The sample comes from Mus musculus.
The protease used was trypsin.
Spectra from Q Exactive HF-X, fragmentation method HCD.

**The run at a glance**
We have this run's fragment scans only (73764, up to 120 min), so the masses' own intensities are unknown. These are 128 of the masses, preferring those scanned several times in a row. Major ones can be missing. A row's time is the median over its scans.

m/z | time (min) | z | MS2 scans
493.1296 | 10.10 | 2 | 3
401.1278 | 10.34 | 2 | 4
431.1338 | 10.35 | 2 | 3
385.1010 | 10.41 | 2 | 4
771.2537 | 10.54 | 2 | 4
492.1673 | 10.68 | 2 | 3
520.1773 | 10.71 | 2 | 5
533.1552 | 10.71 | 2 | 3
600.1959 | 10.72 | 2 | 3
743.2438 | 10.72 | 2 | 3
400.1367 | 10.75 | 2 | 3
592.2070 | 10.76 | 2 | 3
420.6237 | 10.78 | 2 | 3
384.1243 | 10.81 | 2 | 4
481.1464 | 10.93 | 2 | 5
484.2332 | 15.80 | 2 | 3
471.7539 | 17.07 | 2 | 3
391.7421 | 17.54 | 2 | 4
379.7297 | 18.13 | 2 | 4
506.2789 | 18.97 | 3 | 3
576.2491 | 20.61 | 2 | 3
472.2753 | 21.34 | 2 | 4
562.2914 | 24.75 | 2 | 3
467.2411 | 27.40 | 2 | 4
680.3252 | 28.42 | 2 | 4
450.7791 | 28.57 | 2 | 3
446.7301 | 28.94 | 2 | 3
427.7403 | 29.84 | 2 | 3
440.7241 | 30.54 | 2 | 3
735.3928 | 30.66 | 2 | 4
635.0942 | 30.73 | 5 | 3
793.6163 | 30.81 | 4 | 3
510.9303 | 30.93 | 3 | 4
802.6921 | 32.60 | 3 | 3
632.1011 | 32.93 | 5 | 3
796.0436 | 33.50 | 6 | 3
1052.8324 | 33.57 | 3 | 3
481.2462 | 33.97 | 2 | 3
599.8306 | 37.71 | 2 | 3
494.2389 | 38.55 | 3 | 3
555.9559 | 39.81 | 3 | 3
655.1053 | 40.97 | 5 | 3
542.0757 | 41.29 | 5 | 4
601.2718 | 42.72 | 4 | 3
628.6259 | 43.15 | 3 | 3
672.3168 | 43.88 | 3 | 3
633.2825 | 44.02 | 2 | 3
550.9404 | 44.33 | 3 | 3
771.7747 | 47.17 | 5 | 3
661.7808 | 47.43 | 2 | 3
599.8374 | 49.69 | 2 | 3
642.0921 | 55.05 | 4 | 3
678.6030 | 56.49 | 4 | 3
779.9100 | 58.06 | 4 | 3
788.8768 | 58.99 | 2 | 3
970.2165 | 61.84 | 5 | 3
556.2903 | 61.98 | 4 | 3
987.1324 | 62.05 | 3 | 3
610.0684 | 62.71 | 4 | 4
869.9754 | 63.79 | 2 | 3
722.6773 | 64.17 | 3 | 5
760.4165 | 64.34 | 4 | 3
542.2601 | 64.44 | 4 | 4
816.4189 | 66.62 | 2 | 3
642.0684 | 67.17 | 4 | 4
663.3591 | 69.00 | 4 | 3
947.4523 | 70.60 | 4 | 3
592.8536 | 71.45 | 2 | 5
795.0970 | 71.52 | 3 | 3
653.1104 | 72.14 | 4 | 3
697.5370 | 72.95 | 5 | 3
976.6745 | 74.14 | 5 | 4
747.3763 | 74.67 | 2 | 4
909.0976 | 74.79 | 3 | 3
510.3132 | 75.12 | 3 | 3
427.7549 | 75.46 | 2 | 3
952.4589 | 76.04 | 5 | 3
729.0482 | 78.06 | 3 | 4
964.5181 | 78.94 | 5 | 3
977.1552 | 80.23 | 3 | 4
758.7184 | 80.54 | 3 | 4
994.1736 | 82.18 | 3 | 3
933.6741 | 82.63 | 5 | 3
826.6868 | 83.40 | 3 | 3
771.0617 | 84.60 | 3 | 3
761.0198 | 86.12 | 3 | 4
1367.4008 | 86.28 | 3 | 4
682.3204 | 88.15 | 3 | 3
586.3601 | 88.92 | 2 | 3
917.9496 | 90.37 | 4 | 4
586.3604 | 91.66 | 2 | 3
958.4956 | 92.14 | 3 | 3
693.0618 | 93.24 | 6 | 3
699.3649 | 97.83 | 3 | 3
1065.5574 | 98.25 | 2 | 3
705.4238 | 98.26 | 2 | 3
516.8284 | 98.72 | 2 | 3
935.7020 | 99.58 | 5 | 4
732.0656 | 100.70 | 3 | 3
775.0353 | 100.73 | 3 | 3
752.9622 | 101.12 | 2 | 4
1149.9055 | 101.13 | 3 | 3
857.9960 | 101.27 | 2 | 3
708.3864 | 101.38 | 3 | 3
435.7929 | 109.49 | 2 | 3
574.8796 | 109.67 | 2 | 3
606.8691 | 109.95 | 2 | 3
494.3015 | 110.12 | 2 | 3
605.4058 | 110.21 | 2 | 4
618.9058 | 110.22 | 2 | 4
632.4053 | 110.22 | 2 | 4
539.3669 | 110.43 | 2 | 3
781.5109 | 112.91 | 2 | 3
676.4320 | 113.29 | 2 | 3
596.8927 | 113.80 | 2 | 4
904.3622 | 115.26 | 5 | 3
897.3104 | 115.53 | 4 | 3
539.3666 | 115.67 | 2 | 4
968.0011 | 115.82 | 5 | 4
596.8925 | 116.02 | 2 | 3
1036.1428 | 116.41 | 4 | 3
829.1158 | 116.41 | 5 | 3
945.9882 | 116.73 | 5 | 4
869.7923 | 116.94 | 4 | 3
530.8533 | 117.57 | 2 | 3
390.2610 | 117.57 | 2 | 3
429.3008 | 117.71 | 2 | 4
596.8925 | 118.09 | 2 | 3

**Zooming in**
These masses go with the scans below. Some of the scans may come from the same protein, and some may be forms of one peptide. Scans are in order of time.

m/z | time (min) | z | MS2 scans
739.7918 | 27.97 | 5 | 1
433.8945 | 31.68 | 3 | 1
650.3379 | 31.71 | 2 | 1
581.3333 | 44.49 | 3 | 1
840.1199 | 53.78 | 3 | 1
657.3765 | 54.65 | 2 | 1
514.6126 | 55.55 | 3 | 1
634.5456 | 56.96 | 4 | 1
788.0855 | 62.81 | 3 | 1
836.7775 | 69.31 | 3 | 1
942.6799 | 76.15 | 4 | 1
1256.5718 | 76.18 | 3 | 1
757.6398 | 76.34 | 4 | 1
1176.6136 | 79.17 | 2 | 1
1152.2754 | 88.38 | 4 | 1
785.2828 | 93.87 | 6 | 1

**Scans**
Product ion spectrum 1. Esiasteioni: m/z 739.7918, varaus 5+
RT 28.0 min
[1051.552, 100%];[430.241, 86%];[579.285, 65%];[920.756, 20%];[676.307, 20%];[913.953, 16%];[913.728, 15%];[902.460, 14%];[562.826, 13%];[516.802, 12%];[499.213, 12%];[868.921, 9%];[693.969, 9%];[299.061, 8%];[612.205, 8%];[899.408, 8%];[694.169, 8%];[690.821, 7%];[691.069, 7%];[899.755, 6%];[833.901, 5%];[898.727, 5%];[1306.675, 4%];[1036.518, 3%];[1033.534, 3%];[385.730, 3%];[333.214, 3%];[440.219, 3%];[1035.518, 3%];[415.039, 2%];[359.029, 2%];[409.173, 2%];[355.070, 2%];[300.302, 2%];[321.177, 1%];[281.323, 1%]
Marked peaks: none made
Putative peptide: not identified

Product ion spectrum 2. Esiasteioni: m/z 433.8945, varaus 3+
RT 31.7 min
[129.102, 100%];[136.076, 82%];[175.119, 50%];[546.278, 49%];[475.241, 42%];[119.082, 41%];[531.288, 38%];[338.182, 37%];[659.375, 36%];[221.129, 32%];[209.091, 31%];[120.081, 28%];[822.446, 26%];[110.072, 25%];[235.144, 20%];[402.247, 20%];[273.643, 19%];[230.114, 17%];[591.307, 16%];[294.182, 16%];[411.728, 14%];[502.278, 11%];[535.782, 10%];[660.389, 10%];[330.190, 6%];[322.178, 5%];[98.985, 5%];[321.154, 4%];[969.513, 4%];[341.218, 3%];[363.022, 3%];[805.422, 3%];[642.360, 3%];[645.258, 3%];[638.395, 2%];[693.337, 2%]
Marked peaks: 175.12 is y1 +R, 402.25 is y3 +LN, 531.29 is y4 +E, 659.38 is y5 +K, 330.19 is y5++, 822.45 is y6 +Y, 411.73 is y6++, 969.51 is y7 +F, 535.78 is y8++ +T, 230.11 is b2 +TQ, 642.36 is y5-NH3, 805.42 is y6-NH3, 591.31 is y9-NH3++, 120.08 is F immonium, 136.08 is Y immonium
Putative peptide: TQTFYKELNR
Confidence: 99%
Protein: Integrator complex subunit 14 (Ints14, Q8R3P6)

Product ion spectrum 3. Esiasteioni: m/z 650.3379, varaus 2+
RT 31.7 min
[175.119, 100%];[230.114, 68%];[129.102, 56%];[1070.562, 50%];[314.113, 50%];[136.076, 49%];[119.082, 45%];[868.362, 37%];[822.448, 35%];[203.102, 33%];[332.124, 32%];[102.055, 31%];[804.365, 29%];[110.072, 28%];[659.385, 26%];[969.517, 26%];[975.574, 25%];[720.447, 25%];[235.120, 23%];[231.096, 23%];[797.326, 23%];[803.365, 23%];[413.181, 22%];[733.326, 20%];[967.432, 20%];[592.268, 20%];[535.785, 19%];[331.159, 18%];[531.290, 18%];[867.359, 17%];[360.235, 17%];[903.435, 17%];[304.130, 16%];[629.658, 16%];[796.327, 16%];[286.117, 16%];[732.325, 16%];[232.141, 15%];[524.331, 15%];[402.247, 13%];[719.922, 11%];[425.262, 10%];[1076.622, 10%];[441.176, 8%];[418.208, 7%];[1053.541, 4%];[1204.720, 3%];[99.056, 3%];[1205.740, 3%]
Same neutral mass as scan 2, in a different charge state and at about the same time. The peaks in common include that scan's b2, y1, y3, y4, y5, y6, y7 and y8++.
Marked peaks: 175.12 is y1 +R, 402.25 is y3 +LN, 531.29 is y4 +E, 659.39 is y5 +K, 822.45 is y6 +Y, 969.52 is y7 +F, 1070.56 is y8 +T, 535.79 is y8++, 230.11 is b2 +TQ, 331.16 is b3 +T, 1053.54 is y8-NH3, 102.06 is E immonium, 136.08 is Y immonium
Putative peptide: TQTFYKELNR
Confidence: 99%
Protein: Integrator complex subunit 14 (Ints14, Q8R3P6)

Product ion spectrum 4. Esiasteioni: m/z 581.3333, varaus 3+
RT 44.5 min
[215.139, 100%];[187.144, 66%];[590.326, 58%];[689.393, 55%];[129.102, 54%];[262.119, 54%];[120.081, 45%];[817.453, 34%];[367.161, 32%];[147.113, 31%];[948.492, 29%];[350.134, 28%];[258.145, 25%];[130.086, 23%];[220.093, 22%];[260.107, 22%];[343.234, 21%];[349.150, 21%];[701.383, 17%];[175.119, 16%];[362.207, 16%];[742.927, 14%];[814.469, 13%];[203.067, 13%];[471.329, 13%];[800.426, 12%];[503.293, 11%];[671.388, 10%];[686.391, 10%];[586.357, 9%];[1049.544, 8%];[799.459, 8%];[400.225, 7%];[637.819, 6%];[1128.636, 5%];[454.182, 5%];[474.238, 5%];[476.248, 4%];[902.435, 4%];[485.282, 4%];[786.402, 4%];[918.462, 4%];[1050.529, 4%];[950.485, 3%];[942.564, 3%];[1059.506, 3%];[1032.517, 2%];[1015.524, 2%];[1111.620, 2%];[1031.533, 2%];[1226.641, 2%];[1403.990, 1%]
Marked peaks: 147.11 is y1 +K, 343.23 is y3 +PV, 471.33 is y4 +K, 586.36 is y5 +D, 701.38 is y6 +D, 814.47 is y7 +I, 942.56 is y8 +K, 1128.64 is y9 +W, 686.39 is y11++ +DK, 742.93 is y12++ +L, 258.15 is b3 +SGL, 800.43 is b7, 129.10 is y1-H2O, 130.09 is y1-NH3, 1111.62 is y9-NH3
Putative peptide: SGLLDKWKIDDKPVK
Confidence: 99%
Protein: Signal peptidase complex subunit 2 (Spcs2, Q9CYN2)
Probable second peptide in the scan: LTMQVSSLQR/2 at m/z 581.82, with 175.12 is y1, 215.14 is b2, 474.24 is b4, 503.29 is y4, 590.33 is y5, 689.39 is y6, 817.45 is y7, 948.49 is y8, 1049.54 is y9

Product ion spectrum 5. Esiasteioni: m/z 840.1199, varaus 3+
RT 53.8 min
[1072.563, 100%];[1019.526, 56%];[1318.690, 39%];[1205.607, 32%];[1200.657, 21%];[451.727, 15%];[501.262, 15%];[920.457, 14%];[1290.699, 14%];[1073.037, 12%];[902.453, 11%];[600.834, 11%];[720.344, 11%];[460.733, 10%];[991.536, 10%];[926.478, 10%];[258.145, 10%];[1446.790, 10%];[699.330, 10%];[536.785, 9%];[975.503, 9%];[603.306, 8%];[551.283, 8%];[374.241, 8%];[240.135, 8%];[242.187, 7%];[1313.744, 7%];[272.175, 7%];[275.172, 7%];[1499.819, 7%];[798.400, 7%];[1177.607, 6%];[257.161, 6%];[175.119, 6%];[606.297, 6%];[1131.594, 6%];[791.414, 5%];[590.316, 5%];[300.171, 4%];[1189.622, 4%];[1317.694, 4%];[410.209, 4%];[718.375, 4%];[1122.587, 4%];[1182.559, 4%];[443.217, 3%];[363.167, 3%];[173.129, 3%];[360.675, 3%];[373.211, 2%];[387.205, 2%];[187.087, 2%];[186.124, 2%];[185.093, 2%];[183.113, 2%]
Marked peaks: 275.17 is y2 +QK, 374.24 is y3 +V, 590.32 is y5 +TD, 718.38 is y6 +Q, 975.50 is y9 +SGL, 1072.56 is y10 +P, 536.79 is y10++, 1200.66 is y11 +K, 600.83 is y11++, 1313.74 is y12 +I, 1499.82 is y13 +W, 606.30 is b5, 720.34 is b6 +N, 360.68 is b6++, 410.21 is b7++ +V, 920.46 is b8 +T, 460.73 is b8++, 1019.53 is b9 +V, 1205.61 is b10 +W, 603.31 is b10++, 1318.69 is b11 +I, 1446.79 is b12 +K, 1122.59 is b20++, 257.16 is y2-H2O, 258.15 is y2-NH3, 902.45 is b8-H2O, 451.73 is b8-H2O++, 501.26 is b9-H2O++, 1177.61 is b21-H2O++, 991.54 is a9, 1290.70 is a11, 185.09 is internal PS, 242.19 is internal IK, 272.18 is internal WI-CO, 300.17 is internal WI, 363.17 is internal YAQ, 387.21 is internal TVW
Putative peptide: RSYAQNVTVWIKPSGLQTDVQK
Confidence: 99%
Protein: Integrator complex subunit 14 (Ints14, Q8R3P6)

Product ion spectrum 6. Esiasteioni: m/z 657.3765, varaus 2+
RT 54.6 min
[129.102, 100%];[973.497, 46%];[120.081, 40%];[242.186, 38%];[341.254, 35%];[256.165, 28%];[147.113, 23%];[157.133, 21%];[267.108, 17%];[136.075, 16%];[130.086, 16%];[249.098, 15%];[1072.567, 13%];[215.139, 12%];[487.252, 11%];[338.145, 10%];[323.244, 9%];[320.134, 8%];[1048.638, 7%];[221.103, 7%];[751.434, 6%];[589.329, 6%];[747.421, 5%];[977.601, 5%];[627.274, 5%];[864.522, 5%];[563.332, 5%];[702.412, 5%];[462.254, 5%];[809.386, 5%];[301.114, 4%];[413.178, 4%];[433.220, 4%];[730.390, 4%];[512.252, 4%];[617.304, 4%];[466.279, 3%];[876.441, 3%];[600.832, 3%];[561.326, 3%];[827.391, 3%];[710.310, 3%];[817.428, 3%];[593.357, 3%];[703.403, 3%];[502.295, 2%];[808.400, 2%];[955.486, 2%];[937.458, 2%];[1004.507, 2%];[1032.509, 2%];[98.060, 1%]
Marked peaks: 147.11 is y1 +K, 462.25 is y4 +DTV, 561.33 is y5 +V, 876.44 is y7 +EW, 973.50 is y8 +P, 487.25 is y8++, 1072.57 is y9 +V, 600.83 is y10++ +K, 242.19 is b2 +LK, 341.25 is b3 +V, 129.10 is y1-H2O, 130.09 is y1-NH3, 955.49 is y8-H2O, 323.24 is b3-H2O, 413.18 is internal PEW, 512.25 is internal VPEW, 627.27 is internal PEWVD
Putative peptide: LKVPEWVDTVK
Confidence: 99%
Protein: Small ribosomal subunit protein eS19 (Rps19, Q9CZX8)
Probable second peptide in the scan: EHALLAYTLGVK/2 at m/z 657.87, with 267.11 is b2, 338.15 is b3, 751.43 is y7, 864.52 is y8, 977.60 is y9, 1048.64 is y10

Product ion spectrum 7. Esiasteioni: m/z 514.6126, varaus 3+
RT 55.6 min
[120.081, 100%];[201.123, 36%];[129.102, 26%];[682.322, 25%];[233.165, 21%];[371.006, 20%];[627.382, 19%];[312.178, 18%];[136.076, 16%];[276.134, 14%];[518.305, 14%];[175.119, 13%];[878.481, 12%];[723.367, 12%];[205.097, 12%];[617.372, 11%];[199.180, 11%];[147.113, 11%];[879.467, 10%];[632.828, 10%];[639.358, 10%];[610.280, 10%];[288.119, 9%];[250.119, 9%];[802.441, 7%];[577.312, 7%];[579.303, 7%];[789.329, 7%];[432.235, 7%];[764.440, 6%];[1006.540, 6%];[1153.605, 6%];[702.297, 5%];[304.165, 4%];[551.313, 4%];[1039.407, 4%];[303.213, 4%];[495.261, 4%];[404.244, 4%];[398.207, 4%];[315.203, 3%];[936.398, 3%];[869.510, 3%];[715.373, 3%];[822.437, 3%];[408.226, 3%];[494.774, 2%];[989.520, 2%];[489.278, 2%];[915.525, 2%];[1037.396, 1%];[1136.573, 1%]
Marked peaks: 147.11 is y1 +K, 303.21 is y2 +R, 518.31 is y4 +NT, 617.37 is y5 +V, 764.44 is y6 +F, 878.48 is y7 +N, 1006.54 is y8 +Q, 1153.61 is y9 +F, 577.31 is y9++, 129.10 is y1-H2O, 989.52 is y8-NH3, 494.77 is y8-H2O++, 495.26 is y8-NH3++, 1136.57 is y9-NH3, 632.83 is y10-NH3++, 233.17 is a2, 120.08 is F immonium
Putative peptide: IFQFQNFVNTRK
Confidence: 99%
Protein: Pre-rRNA-processing protein TSR1 homolog (Tsr1, Q5SWD9)

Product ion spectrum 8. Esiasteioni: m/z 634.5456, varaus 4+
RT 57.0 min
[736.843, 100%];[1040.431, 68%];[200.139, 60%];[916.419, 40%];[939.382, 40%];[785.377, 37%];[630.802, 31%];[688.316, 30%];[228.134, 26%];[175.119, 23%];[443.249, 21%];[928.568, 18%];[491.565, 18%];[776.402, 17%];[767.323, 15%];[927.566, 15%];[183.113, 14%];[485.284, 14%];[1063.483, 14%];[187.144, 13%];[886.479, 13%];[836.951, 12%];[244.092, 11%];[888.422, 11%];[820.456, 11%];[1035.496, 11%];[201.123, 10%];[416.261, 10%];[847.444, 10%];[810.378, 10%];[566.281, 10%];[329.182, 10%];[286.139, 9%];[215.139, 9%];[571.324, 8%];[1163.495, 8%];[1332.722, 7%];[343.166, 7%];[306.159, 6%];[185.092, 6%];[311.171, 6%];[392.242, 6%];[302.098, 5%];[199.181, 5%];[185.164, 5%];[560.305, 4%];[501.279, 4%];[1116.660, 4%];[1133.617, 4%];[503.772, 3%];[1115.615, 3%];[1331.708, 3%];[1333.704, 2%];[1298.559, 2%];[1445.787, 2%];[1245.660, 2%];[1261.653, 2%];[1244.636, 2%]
Marked peaks: 175.12 is y1 +R, 416.26 is y4 +VAA, 443.25 is y8++, 566.28 is y10++ +MD, 630.80 is y11++ +E, 688.32 is y12++ +D, 736.84 is y13++ +P, 491.57 is y13+++, 810.38 is y14++ +F, 785.38 is b6, 916.42 is b7 +M, 1063.48 is b8 +F, 888.42 is a7, 1035.50 is a8, 286.14 is internal DVA
Putative peptide: QERLEEMFPDEMDTPRDVAAR
Confidence: 90%
Protein: Pre-rRNA-processing protein TSR1 homolog (Tsr1, Q5SWD9)

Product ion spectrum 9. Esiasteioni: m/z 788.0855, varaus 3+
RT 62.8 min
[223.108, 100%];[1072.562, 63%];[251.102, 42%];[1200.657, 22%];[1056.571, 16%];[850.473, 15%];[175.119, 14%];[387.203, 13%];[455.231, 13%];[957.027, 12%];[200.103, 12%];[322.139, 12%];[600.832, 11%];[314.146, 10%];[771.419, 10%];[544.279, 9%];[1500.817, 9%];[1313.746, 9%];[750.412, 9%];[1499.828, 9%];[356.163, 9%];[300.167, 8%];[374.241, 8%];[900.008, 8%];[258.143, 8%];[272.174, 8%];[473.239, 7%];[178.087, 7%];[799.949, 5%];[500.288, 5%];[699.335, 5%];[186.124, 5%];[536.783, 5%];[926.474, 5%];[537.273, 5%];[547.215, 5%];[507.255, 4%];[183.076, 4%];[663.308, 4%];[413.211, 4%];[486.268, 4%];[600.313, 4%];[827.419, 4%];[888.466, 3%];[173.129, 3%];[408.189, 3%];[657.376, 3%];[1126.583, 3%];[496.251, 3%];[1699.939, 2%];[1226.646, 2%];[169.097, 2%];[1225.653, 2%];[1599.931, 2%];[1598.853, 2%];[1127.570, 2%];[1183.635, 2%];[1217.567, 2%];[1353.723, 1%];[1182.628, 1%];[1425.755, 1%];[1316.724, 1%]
Relative to scan 5, the neutral mass is about 156.10 Da lighter. The peaks in common include that scan's y3, y10, y10++, y11, y11++, y12 and y13.
Marked peaks: 374.24 is y3 +VQK, 1072.56 is y10, 536.78 is y10++, 1200.66 is y11 +K, 600.83 is y11++, 1313.75 is y12 +I, 657.38 is y12++, 1499.83 is y13 +W, 750.41 is y13++, 799.95 is y14++ +V, 1699.94 is y15 +T, 850.47 is y15++, 900.01 is y16++ +V, 957.03 is y17++ +N, 1056.57 is y19++ +AQ, 251.10 is b2 +SY, 322.14 is b3 +A, 663.31 is b6 +QNV, 258.14 is y2-NH3, 1183.64 is y11-NH3, 547.22 is b5-NH3, 223.11 is a2, 200.10 is internal AQ, 314.15 is internal AQN, 387.20 is internal TVW, 413.21 is internal AQNV, 486.27 is internal VTVW, 500.29 is internal TVWI
Putative peptide: SYAQNVTVWIKPSGLQTDVQK
Confidence: 99%
Protein: Integrator complex subunit 14 (Ints14, Q8R3P6)

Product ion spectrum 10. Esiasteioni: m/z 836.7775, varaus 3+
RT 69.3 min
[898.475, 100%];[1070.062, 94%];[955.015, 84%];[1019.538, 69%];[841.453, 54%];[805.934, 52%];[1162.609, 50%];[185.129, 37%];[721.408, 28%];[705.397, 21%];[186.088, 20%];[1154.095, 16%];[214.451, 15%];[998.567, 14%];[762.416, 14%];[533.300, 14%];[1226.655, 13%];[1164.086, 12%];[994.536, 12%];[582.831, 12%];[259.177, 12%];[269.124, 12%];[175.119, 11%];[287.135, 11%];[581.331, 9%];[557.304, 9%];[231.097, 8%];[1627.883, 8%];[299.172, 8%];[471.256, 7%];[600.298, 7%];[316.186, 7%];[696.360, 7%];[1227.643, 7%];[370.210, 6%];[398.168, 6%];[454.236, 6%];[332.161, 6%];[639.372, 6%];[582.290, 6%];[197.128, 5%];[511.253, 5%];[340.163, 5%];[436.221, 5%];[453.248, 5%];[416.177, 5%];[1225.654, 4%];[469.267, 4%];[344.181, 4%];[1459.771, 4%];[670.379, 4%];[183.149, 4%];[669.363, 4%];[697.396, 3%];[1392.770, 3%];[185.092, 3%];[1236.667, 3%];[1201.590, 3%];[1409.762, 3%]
Marked peaks: 175.12 is y1 +R, 705.40 is y12++, 762.42 is y13++ +N, 805.93 is y14++ +S, 841.45 is y15++ +A, 955.02 is y17++ +LN, 1019.54 is y18++ +E, 1070.06 is y19++ +T, 1162.61 is y21++ +GQ, 185.13 is b2 +AI, 370.21 is b4 +GQ, 471.26 is b5 +T, 600.30 is b6 +E, 1392.77 is y12-NH3, 1154.10 is y21-NH3++, 453.25 is b5-H2O, 582.29 is b6-H2O, 696.36 is b7-NH3, 186.09 is internal GQ, 231.10 is internal TE, 269.12 is internal GQT-H2O, 287.14 is internal GQT, 299.17 is internal IGQ, 344.18 is internal TEL, 416.18 is internal GQTE
Putative peptide: AIGQTELNASNPEEVLQLAAQRR
Confidence: 90%
Protein: Integrator complex subunit 8 (Ints8, Q80V86)

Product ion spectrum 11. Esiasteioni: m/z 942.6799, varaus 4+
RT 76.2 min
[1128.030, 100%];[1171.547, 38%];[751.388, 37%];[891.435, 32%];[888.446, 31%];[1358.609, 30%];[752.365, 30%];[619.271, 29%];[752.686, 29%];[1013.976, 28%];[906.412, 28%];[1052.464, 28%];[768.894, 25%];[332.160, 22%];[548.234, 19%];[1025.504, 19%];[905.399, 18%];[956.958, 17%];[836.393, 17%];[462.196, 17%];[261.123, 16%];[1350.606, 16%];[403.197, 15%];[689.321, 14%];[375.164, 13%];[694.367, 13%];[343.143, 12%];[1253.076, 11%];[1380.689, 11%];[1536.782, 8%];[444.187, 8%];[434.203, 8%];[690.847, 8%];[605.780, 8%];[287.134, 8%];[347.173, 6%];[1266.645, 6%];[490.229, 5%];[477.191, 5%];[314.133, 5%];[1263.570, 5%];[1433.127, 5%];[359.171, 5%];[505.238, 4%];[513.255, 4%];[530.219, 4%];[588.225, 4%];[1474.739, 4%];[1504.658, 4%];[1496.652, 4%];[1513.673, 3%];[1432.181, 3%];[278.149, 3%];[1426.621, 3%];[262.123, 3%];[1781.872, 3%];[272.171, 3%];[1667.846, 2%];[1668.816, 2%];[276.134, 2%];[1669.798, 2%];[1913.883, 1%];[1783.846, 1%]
Marked peaks: 694.37 is y6, 751.39 is y7 +G, 888.45 is y8 +H, 1025.50 is y9 +H, 513.26 is y9++, 1266.65 is y12 +VAA, 1380.69 is y13 +N, 690.85 is y13++, 1536.78 is y15 +GV, 768.89 is y15++, 1781.87 is y17 +NM, 891.44 is y17++, 956.96 is y18++ +M, 1013.98 is y19++ +N, 1128.03 is y21++ +PM, 1171.55 is y22++ +S, 1253.08 is y23++ +Y, 1358.61 is y25++ +PN, 314.13 is b3 +TDP, 477.19 is b4 +Y, 548.23 is b5 +A, 619.27 is b6 +A, 905.40 is b9 +SAQ, 1052.46 is b10 +F, 1263.57 is b12 +PN, 1426.62 is b13 +Y, 1513.67 is b14 +S, 530.22 is b5-H2O, 1496.65 is b14-NH3, 261.12 is internal PY, 276.13 is internal QF, 287.13 is internal SAQ, 332.16 is internal PYA, 343.14 is internal PMN, 347.17 is internal AQF, 359.17 is internal FPN, 375.16 is internal PNY, 403.20 is internal PYAA, 434.20 is internal SAQF, 462.20 is internal PNYS, 490.23 is internal PYAAS, 588.23 is internal PMNMN
Putative peptide: TDPYAASAQFPNYSPMNMNMGVNVAAHHGPGAFFR
Confidence: 99%
Protein: Zinc finger protein ZIC 3 (Zic3, Q62521)

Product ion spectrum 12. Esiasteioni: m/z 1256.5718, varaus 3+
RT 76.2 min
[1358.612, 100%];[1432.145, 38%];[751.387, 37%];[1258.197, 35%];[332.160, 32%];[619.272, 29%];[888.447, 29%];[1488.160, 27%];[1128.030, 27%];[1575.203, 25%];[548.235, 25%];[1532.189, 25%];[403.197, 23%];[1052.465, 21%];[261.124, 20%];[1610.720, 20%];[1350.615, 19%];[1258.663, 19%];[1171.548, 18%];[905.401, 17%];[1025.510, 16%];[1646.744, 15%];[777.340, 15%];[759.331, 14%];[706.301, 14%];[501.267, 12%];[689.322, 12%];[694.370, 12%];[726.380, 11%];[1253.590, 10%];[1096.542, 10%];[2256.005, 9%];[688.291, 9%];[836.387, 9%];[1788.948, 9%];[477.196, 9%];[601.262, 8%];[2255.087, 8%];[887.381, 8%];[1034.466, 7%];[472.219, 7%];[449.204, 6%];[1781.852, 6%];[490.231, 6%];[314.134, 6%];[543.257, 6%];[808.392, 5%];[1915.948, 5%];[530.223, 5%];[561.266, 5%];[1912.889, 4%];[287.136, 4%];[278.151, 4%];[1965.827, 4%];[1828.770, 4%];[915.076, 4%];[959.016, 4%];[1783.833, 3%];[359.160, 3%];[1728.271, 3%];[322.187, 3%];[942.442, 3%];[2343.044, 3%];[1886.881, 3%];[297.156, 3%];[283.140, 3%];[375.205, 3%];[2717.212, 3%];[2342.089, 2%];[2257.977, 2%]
Same neutral mass as scan 11, in a different charge state and at about the same time. Shared peaks include scan 11's y6, y7, y8, y9, y17, y21++, y22++ and y25++.
Marked peaks: 322.19 is y2 +FR, 694.37 is y6, 751.39 is y7 +G, 888.45 is y8 +H, 1025.51 is y9 +H, 1096.54 is y10 +A, 1781.85 is y17, 1912.89 is y18 +M, 1128.03 is y21++ +PMN, 2342.09 is y22 +S, 1171.55 is y22++, 1358.61 is y25++ +PNY, 1432.15 is y26++ +F, 1575.20 is y29++ +SAQ, 314.13 is b3 +TDP, 477.20 is b4 +Y, 548.24 is b5 +A, 619.27 is b6 +A, 706.30 is b7 +S, 777.34 is b8 +A, 905.40 is b9 +Q, 1052.47 is b10 +F, 1610.72 is b15, 530.22 is b5-H2O, 601.26 is b6-H2O, 688.29 is b7-H2O, 759.33 is b8-H2O, 887.38 is b9-H2O, 1034.47 is b10-H2O, 449.20 is a4, 261.12 is internal PY, 283.14 is internal GPGA, 287.14 is internal SAQ, 332.16 is internal PYA, 403.20 is internal PYAA, 490.23 is internal PYAAS, 561.27 is internal PYAASA
Putative peptide: TDPYAASAQFPNYSPMNMNMGVNVAAHHGPGAFFR
Confidence: 99%
Protein: Zinc finger protein ZIC 3 (Zic3, Q62521)

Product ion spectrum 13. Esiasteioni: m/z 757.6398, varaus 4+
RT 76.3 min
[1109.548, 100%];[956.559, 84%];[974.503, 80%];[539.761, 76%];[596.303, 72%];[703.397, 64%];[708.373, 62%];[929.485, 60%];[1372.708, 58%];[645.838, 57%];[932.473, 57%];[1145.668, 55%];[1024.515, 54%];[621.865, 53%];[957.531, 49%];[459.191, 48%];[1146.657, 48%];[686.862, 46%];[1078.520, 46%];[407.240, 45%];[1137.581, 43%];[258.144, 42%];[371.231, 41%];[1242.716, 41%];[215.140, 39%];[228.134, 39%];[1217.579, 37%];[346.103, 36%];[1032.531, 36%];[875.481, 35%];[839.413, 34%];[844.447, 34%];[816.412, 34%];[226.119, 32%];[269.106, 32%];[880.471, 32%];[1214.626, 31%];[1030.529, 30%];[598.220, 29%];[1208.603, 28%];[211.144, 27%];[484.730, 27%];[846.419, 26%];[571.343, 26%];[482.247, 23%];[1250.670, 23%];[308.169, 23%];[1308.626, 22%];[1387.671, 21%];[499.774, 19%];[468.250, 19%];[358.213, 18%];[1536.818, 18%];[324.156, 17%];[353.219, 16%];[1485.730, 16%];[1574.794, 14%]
Marked peaks: 1372.71 is y11, 686.86 is y11++, 1574.79 is y13 +TT, 844.45 is y14++ +L, 269.11 is b2 +HM, 598.22 is b5 +EAE, 839.41 is b7 +LK, 484.73 is b8++ +E, 371.23 is y3-H2O, 499.77 is y8-NH3++, 932.47 is b17-H2O++
Putative peptide: HMEAELKELTSALTTPEMQKEIQELK
Confidence: 90%
Protein: Homologous-pairing protein 2 homolog (Psmc3ip, O35047)

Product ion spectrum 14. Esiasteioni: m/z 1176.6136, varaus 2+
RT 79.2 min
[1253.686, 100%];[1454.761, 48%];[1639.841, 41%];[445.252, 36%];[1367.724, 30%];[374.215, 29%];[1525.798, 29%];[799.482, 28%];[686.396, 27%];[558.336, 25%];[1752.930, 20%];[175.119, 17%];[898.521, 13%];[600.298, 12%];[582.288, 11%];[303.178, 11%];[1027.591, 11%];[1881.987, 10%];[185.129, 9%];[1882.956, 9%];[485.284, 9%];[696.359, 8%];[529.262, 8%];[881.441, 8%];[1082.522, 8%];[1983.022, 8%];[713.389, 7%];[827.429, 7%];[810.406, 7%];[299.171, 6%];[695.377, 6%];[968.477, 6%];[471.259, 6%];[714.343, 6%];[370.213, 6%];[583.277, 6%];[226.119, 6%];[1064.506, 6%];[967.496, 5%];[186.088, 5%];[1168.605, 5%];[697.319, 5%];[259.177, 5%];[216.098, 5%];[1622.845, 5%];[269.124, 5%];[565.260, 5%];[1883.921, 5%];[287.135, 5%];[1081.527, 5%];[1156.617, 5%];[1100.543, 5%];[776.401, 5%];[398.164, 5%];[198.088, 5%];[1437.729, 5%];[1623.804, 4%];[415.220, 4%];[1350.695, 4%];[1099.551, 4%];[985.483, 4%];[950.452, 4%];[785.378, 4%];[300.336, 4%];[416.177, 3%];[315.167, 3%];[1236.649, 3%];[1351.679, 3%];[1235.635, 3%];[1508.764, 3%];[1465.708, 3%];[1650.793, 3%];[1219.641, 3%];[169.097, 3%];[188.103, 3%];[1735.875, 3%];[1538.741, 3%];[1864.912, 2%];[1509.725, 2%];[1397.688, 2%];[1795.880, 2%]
Relative to scan 10, the neutral mass is about 156.10 Da lighter. The peaks in common include that scan's b2, b4, b5, b6 and y1.
Marked peaks: 175.12 is y1 +R, 303.18 is y2 +Q, 374.22 is y3 +A, 445.25 is y4 +A, 558.34 is y5 +L, 686.40 is y6 +Q, 799.48 is y7 +L, 1027.59 is y9 +EV, 1253.69 is y11 +PE, 1367.72 is y12 +N, 1454.76 is y13 +S, 1525.80 is y14 +A, 1639.84 is y15 +N, 1752.93 is y16 +L, 1881.99 is y17 +E, 1983.02 is y18 +T, 185.13 is b2 +AI, 370.21 is b4 +GQ, 471.26 is b5 +T, 600.30 is b6 +E, 713.39 is b7 +L, 827.43 is b8 +N, 985.48 is b10 +AS, 1099.55 is b11 +N, 1236.65 is y11-NH3, 1350.70 is y12-NH3, 1437.73 is y13-NH3, 1508.76 is y14-NH3, 582.29 is b6-H2O, 583.28 is b6-NH3, 695.38 is b7-H2O, 696.36 is b7-NH3, 810.41 is b8-NH3, 881.44 is b9-NH3, 967.50 is b10-H2O, 968.48 is b10-NH3, 1081.53 is b11-H2O, 1082.52 is b11-NH3, 186.09 is internal GQ, 269.12 is internal GQT-H2O, 287.14 is internal GQT, 299.17 is internal IGQ, 416.18 is internal GQTE
Putative peptide: AIGQTELNASNPEEVLQLAAQR
Confidence: 99%
Protein: Integrator complex subunit 8 (Ints8, Q80V86)

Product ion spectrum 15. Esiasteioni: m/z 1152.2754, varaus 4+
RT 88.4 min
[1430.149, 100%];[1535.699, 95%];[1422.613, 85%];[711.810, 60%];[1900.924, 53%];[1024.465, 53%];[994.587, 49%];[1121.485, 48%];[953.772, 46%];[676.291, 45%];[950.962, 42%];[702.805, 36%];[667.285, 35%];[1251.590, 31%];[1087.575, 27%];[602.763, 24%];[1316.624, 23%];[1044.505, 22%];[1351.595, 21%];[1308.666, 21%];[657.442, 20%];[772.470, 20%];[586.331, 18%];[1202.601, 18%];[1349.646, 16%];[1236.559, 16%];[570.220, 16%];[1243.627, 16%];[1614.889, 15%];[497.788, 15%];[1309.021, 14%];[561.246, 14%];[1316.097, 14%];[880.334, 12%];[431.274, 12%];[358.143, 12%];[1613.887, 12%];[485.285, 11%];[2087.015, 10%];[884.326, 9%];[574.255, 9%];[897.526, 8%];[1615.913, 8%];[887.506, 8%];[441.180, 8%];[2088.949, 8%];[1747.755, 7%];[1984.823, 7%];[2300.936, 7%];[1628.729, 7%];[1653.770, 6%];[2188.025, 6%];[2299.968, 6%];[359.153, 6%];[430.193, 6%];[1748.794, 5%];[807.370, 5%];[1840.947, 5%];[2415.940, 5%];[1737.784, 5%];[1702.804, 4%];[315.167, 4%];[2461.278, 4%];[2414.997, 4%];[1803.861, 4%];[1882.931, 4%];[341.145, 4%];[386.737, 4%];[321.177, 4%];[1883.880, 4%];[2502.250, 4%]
Marked peaks: 431.27 is y3 +KQR, 657.44 is y5 +LL, 772.47 is y6 +D, 386.74 is y6++, 887.51 is y7 +D, 1087.58 is y9 +EA, 1202.60 is y10 +D, 1702.80 is y14, 1803.86 is y15 +T, 1900.92 is y16 +P, 950.96 is y16++, 2087.02 is y17 +W, 2188.03 is y18 +T, 1251.59 is y21++ +GEQ, 1316.10 is y22++ +E, 1430.15 is y24++ +PM, 953.77 is y24+++, 1024.47 is y26+++ +PD, 880.33 is b8, 1121.49 is b10 +LQ, 561.25 is b10++, 1351.60 is b12 +TE, 676.29 is b12++, 1422.61 is b13 +A, 711.81 is b13++, 1535.70 is b14 +I, 1747.76 is b16 +PD, 1882.93 is y16-H2O, 1883.88 is y16-NH3, 602.76 is b11-H2O++, 667.29 is b12-H2O++, 702.81 is b13-H2O++, 341.15 is internal QTE-H2O, 358.14 is internal PME, 359.15 is internal QTE, 430.19 is internal QTEA, 441.18 is internal PDPM, 570.22 is internal PDPME
Putative peptide: ADPDHQESLQTEAIPDPMEGEQTWPTEEELDEADDLLKQR
Confidence: 90%
Protein: Pre-rRNA-processing protein TSR1 homolog (Tsr1, Q5SWD9)

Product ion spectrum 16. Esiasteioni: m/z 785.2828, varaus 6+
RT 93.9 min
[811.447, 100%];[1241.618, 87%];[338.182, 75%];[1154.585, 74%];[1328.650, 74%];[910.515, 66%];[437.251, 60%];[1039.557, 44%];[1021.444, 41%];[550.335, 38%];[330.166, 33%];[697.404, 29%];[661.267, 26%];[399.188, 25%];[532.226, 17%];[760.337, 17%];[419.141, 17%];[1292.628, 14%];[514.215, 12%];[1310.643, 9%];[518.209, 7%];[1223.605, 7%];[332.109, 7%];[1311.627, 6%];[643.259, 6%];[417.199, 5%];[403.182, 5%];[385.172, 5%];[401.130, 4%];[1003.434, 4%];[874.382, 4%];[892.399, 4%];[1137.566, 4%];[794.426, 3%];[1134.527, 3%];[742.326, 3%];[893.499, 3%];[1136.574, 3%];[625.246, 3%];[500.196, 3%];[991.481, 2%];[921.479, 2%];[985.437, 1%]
Marked peaks: none made
Putative peptide: no peptide assigned

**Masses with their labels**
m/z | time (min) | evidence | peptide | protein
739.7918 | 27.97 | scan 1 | unlabelled | -
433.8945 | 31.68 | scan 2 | TQTFYKELNR | Ints14
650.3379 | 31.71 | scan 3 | TQTFYKELNR | Ints14
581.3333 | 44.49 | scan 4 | SGLLDKWKIDDKPVK | Spcs2
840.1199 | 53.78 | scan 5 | RSYAQNVTVWIKPSGLQTDVQK | Ints14
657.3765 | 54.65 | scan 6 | LKVPEWVDTVK | Rps19
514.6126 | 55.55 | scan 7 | IFQFQNFVNTRK | Tsr1
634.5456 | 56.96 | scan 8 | QERLEEMFPDEMDTPRDVAAR | Tsr1
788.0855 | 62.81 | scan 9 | SYAQNVTVWIKPSGLQTDVQK | Ints14
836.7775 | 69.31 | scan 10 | AIGQTELNASNPEEVLQLAAQRR | Ints8
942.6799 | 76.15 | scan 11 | TDPYAASAQFPNYSPMNMNMGVNVAAHHGPGAFFR | Zic3
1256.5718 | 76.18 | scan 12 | TDPYAASAQFPNYSPMNMNMGVNVAAHHGPGAFFR | Zic3
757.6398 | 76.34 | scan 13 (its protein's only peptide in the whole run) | HMEAELKELTSALTTPEMQKEIQELK | Psmc3ip (rests on one peptide)
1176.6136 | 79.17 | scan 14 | AIGQTELNASNPEEVLQLAAQR | Ints8
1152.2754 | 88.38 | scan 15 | ADPDHQESLQTEAIPDPMEGEQTWPTEEELDEADDLLKQR | Tsr1
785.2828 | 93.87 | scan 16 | unlabelled | -

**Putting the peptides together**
- Scans 2, 3, 5 and 9: 3 peptides of Integrator complex subunit 14 (Ints14, Q8R3P6). These scans cover residues 397-418 and 430-439 of its 515 residues.
- Scans 7, 8 and 15: 3 peptides of Pre-rRNA-processing protein TSR1 homolog (Tsr1, Q5SWD9). These scans cover residues 347-386, 476-496 and 526-537 of its 803 residues.
- Scans 10 and 14: 2 peptides of Integrator complex subunit 8 (Ints8, Q80V86). These scans cover residues 960-982 of its 995 residues.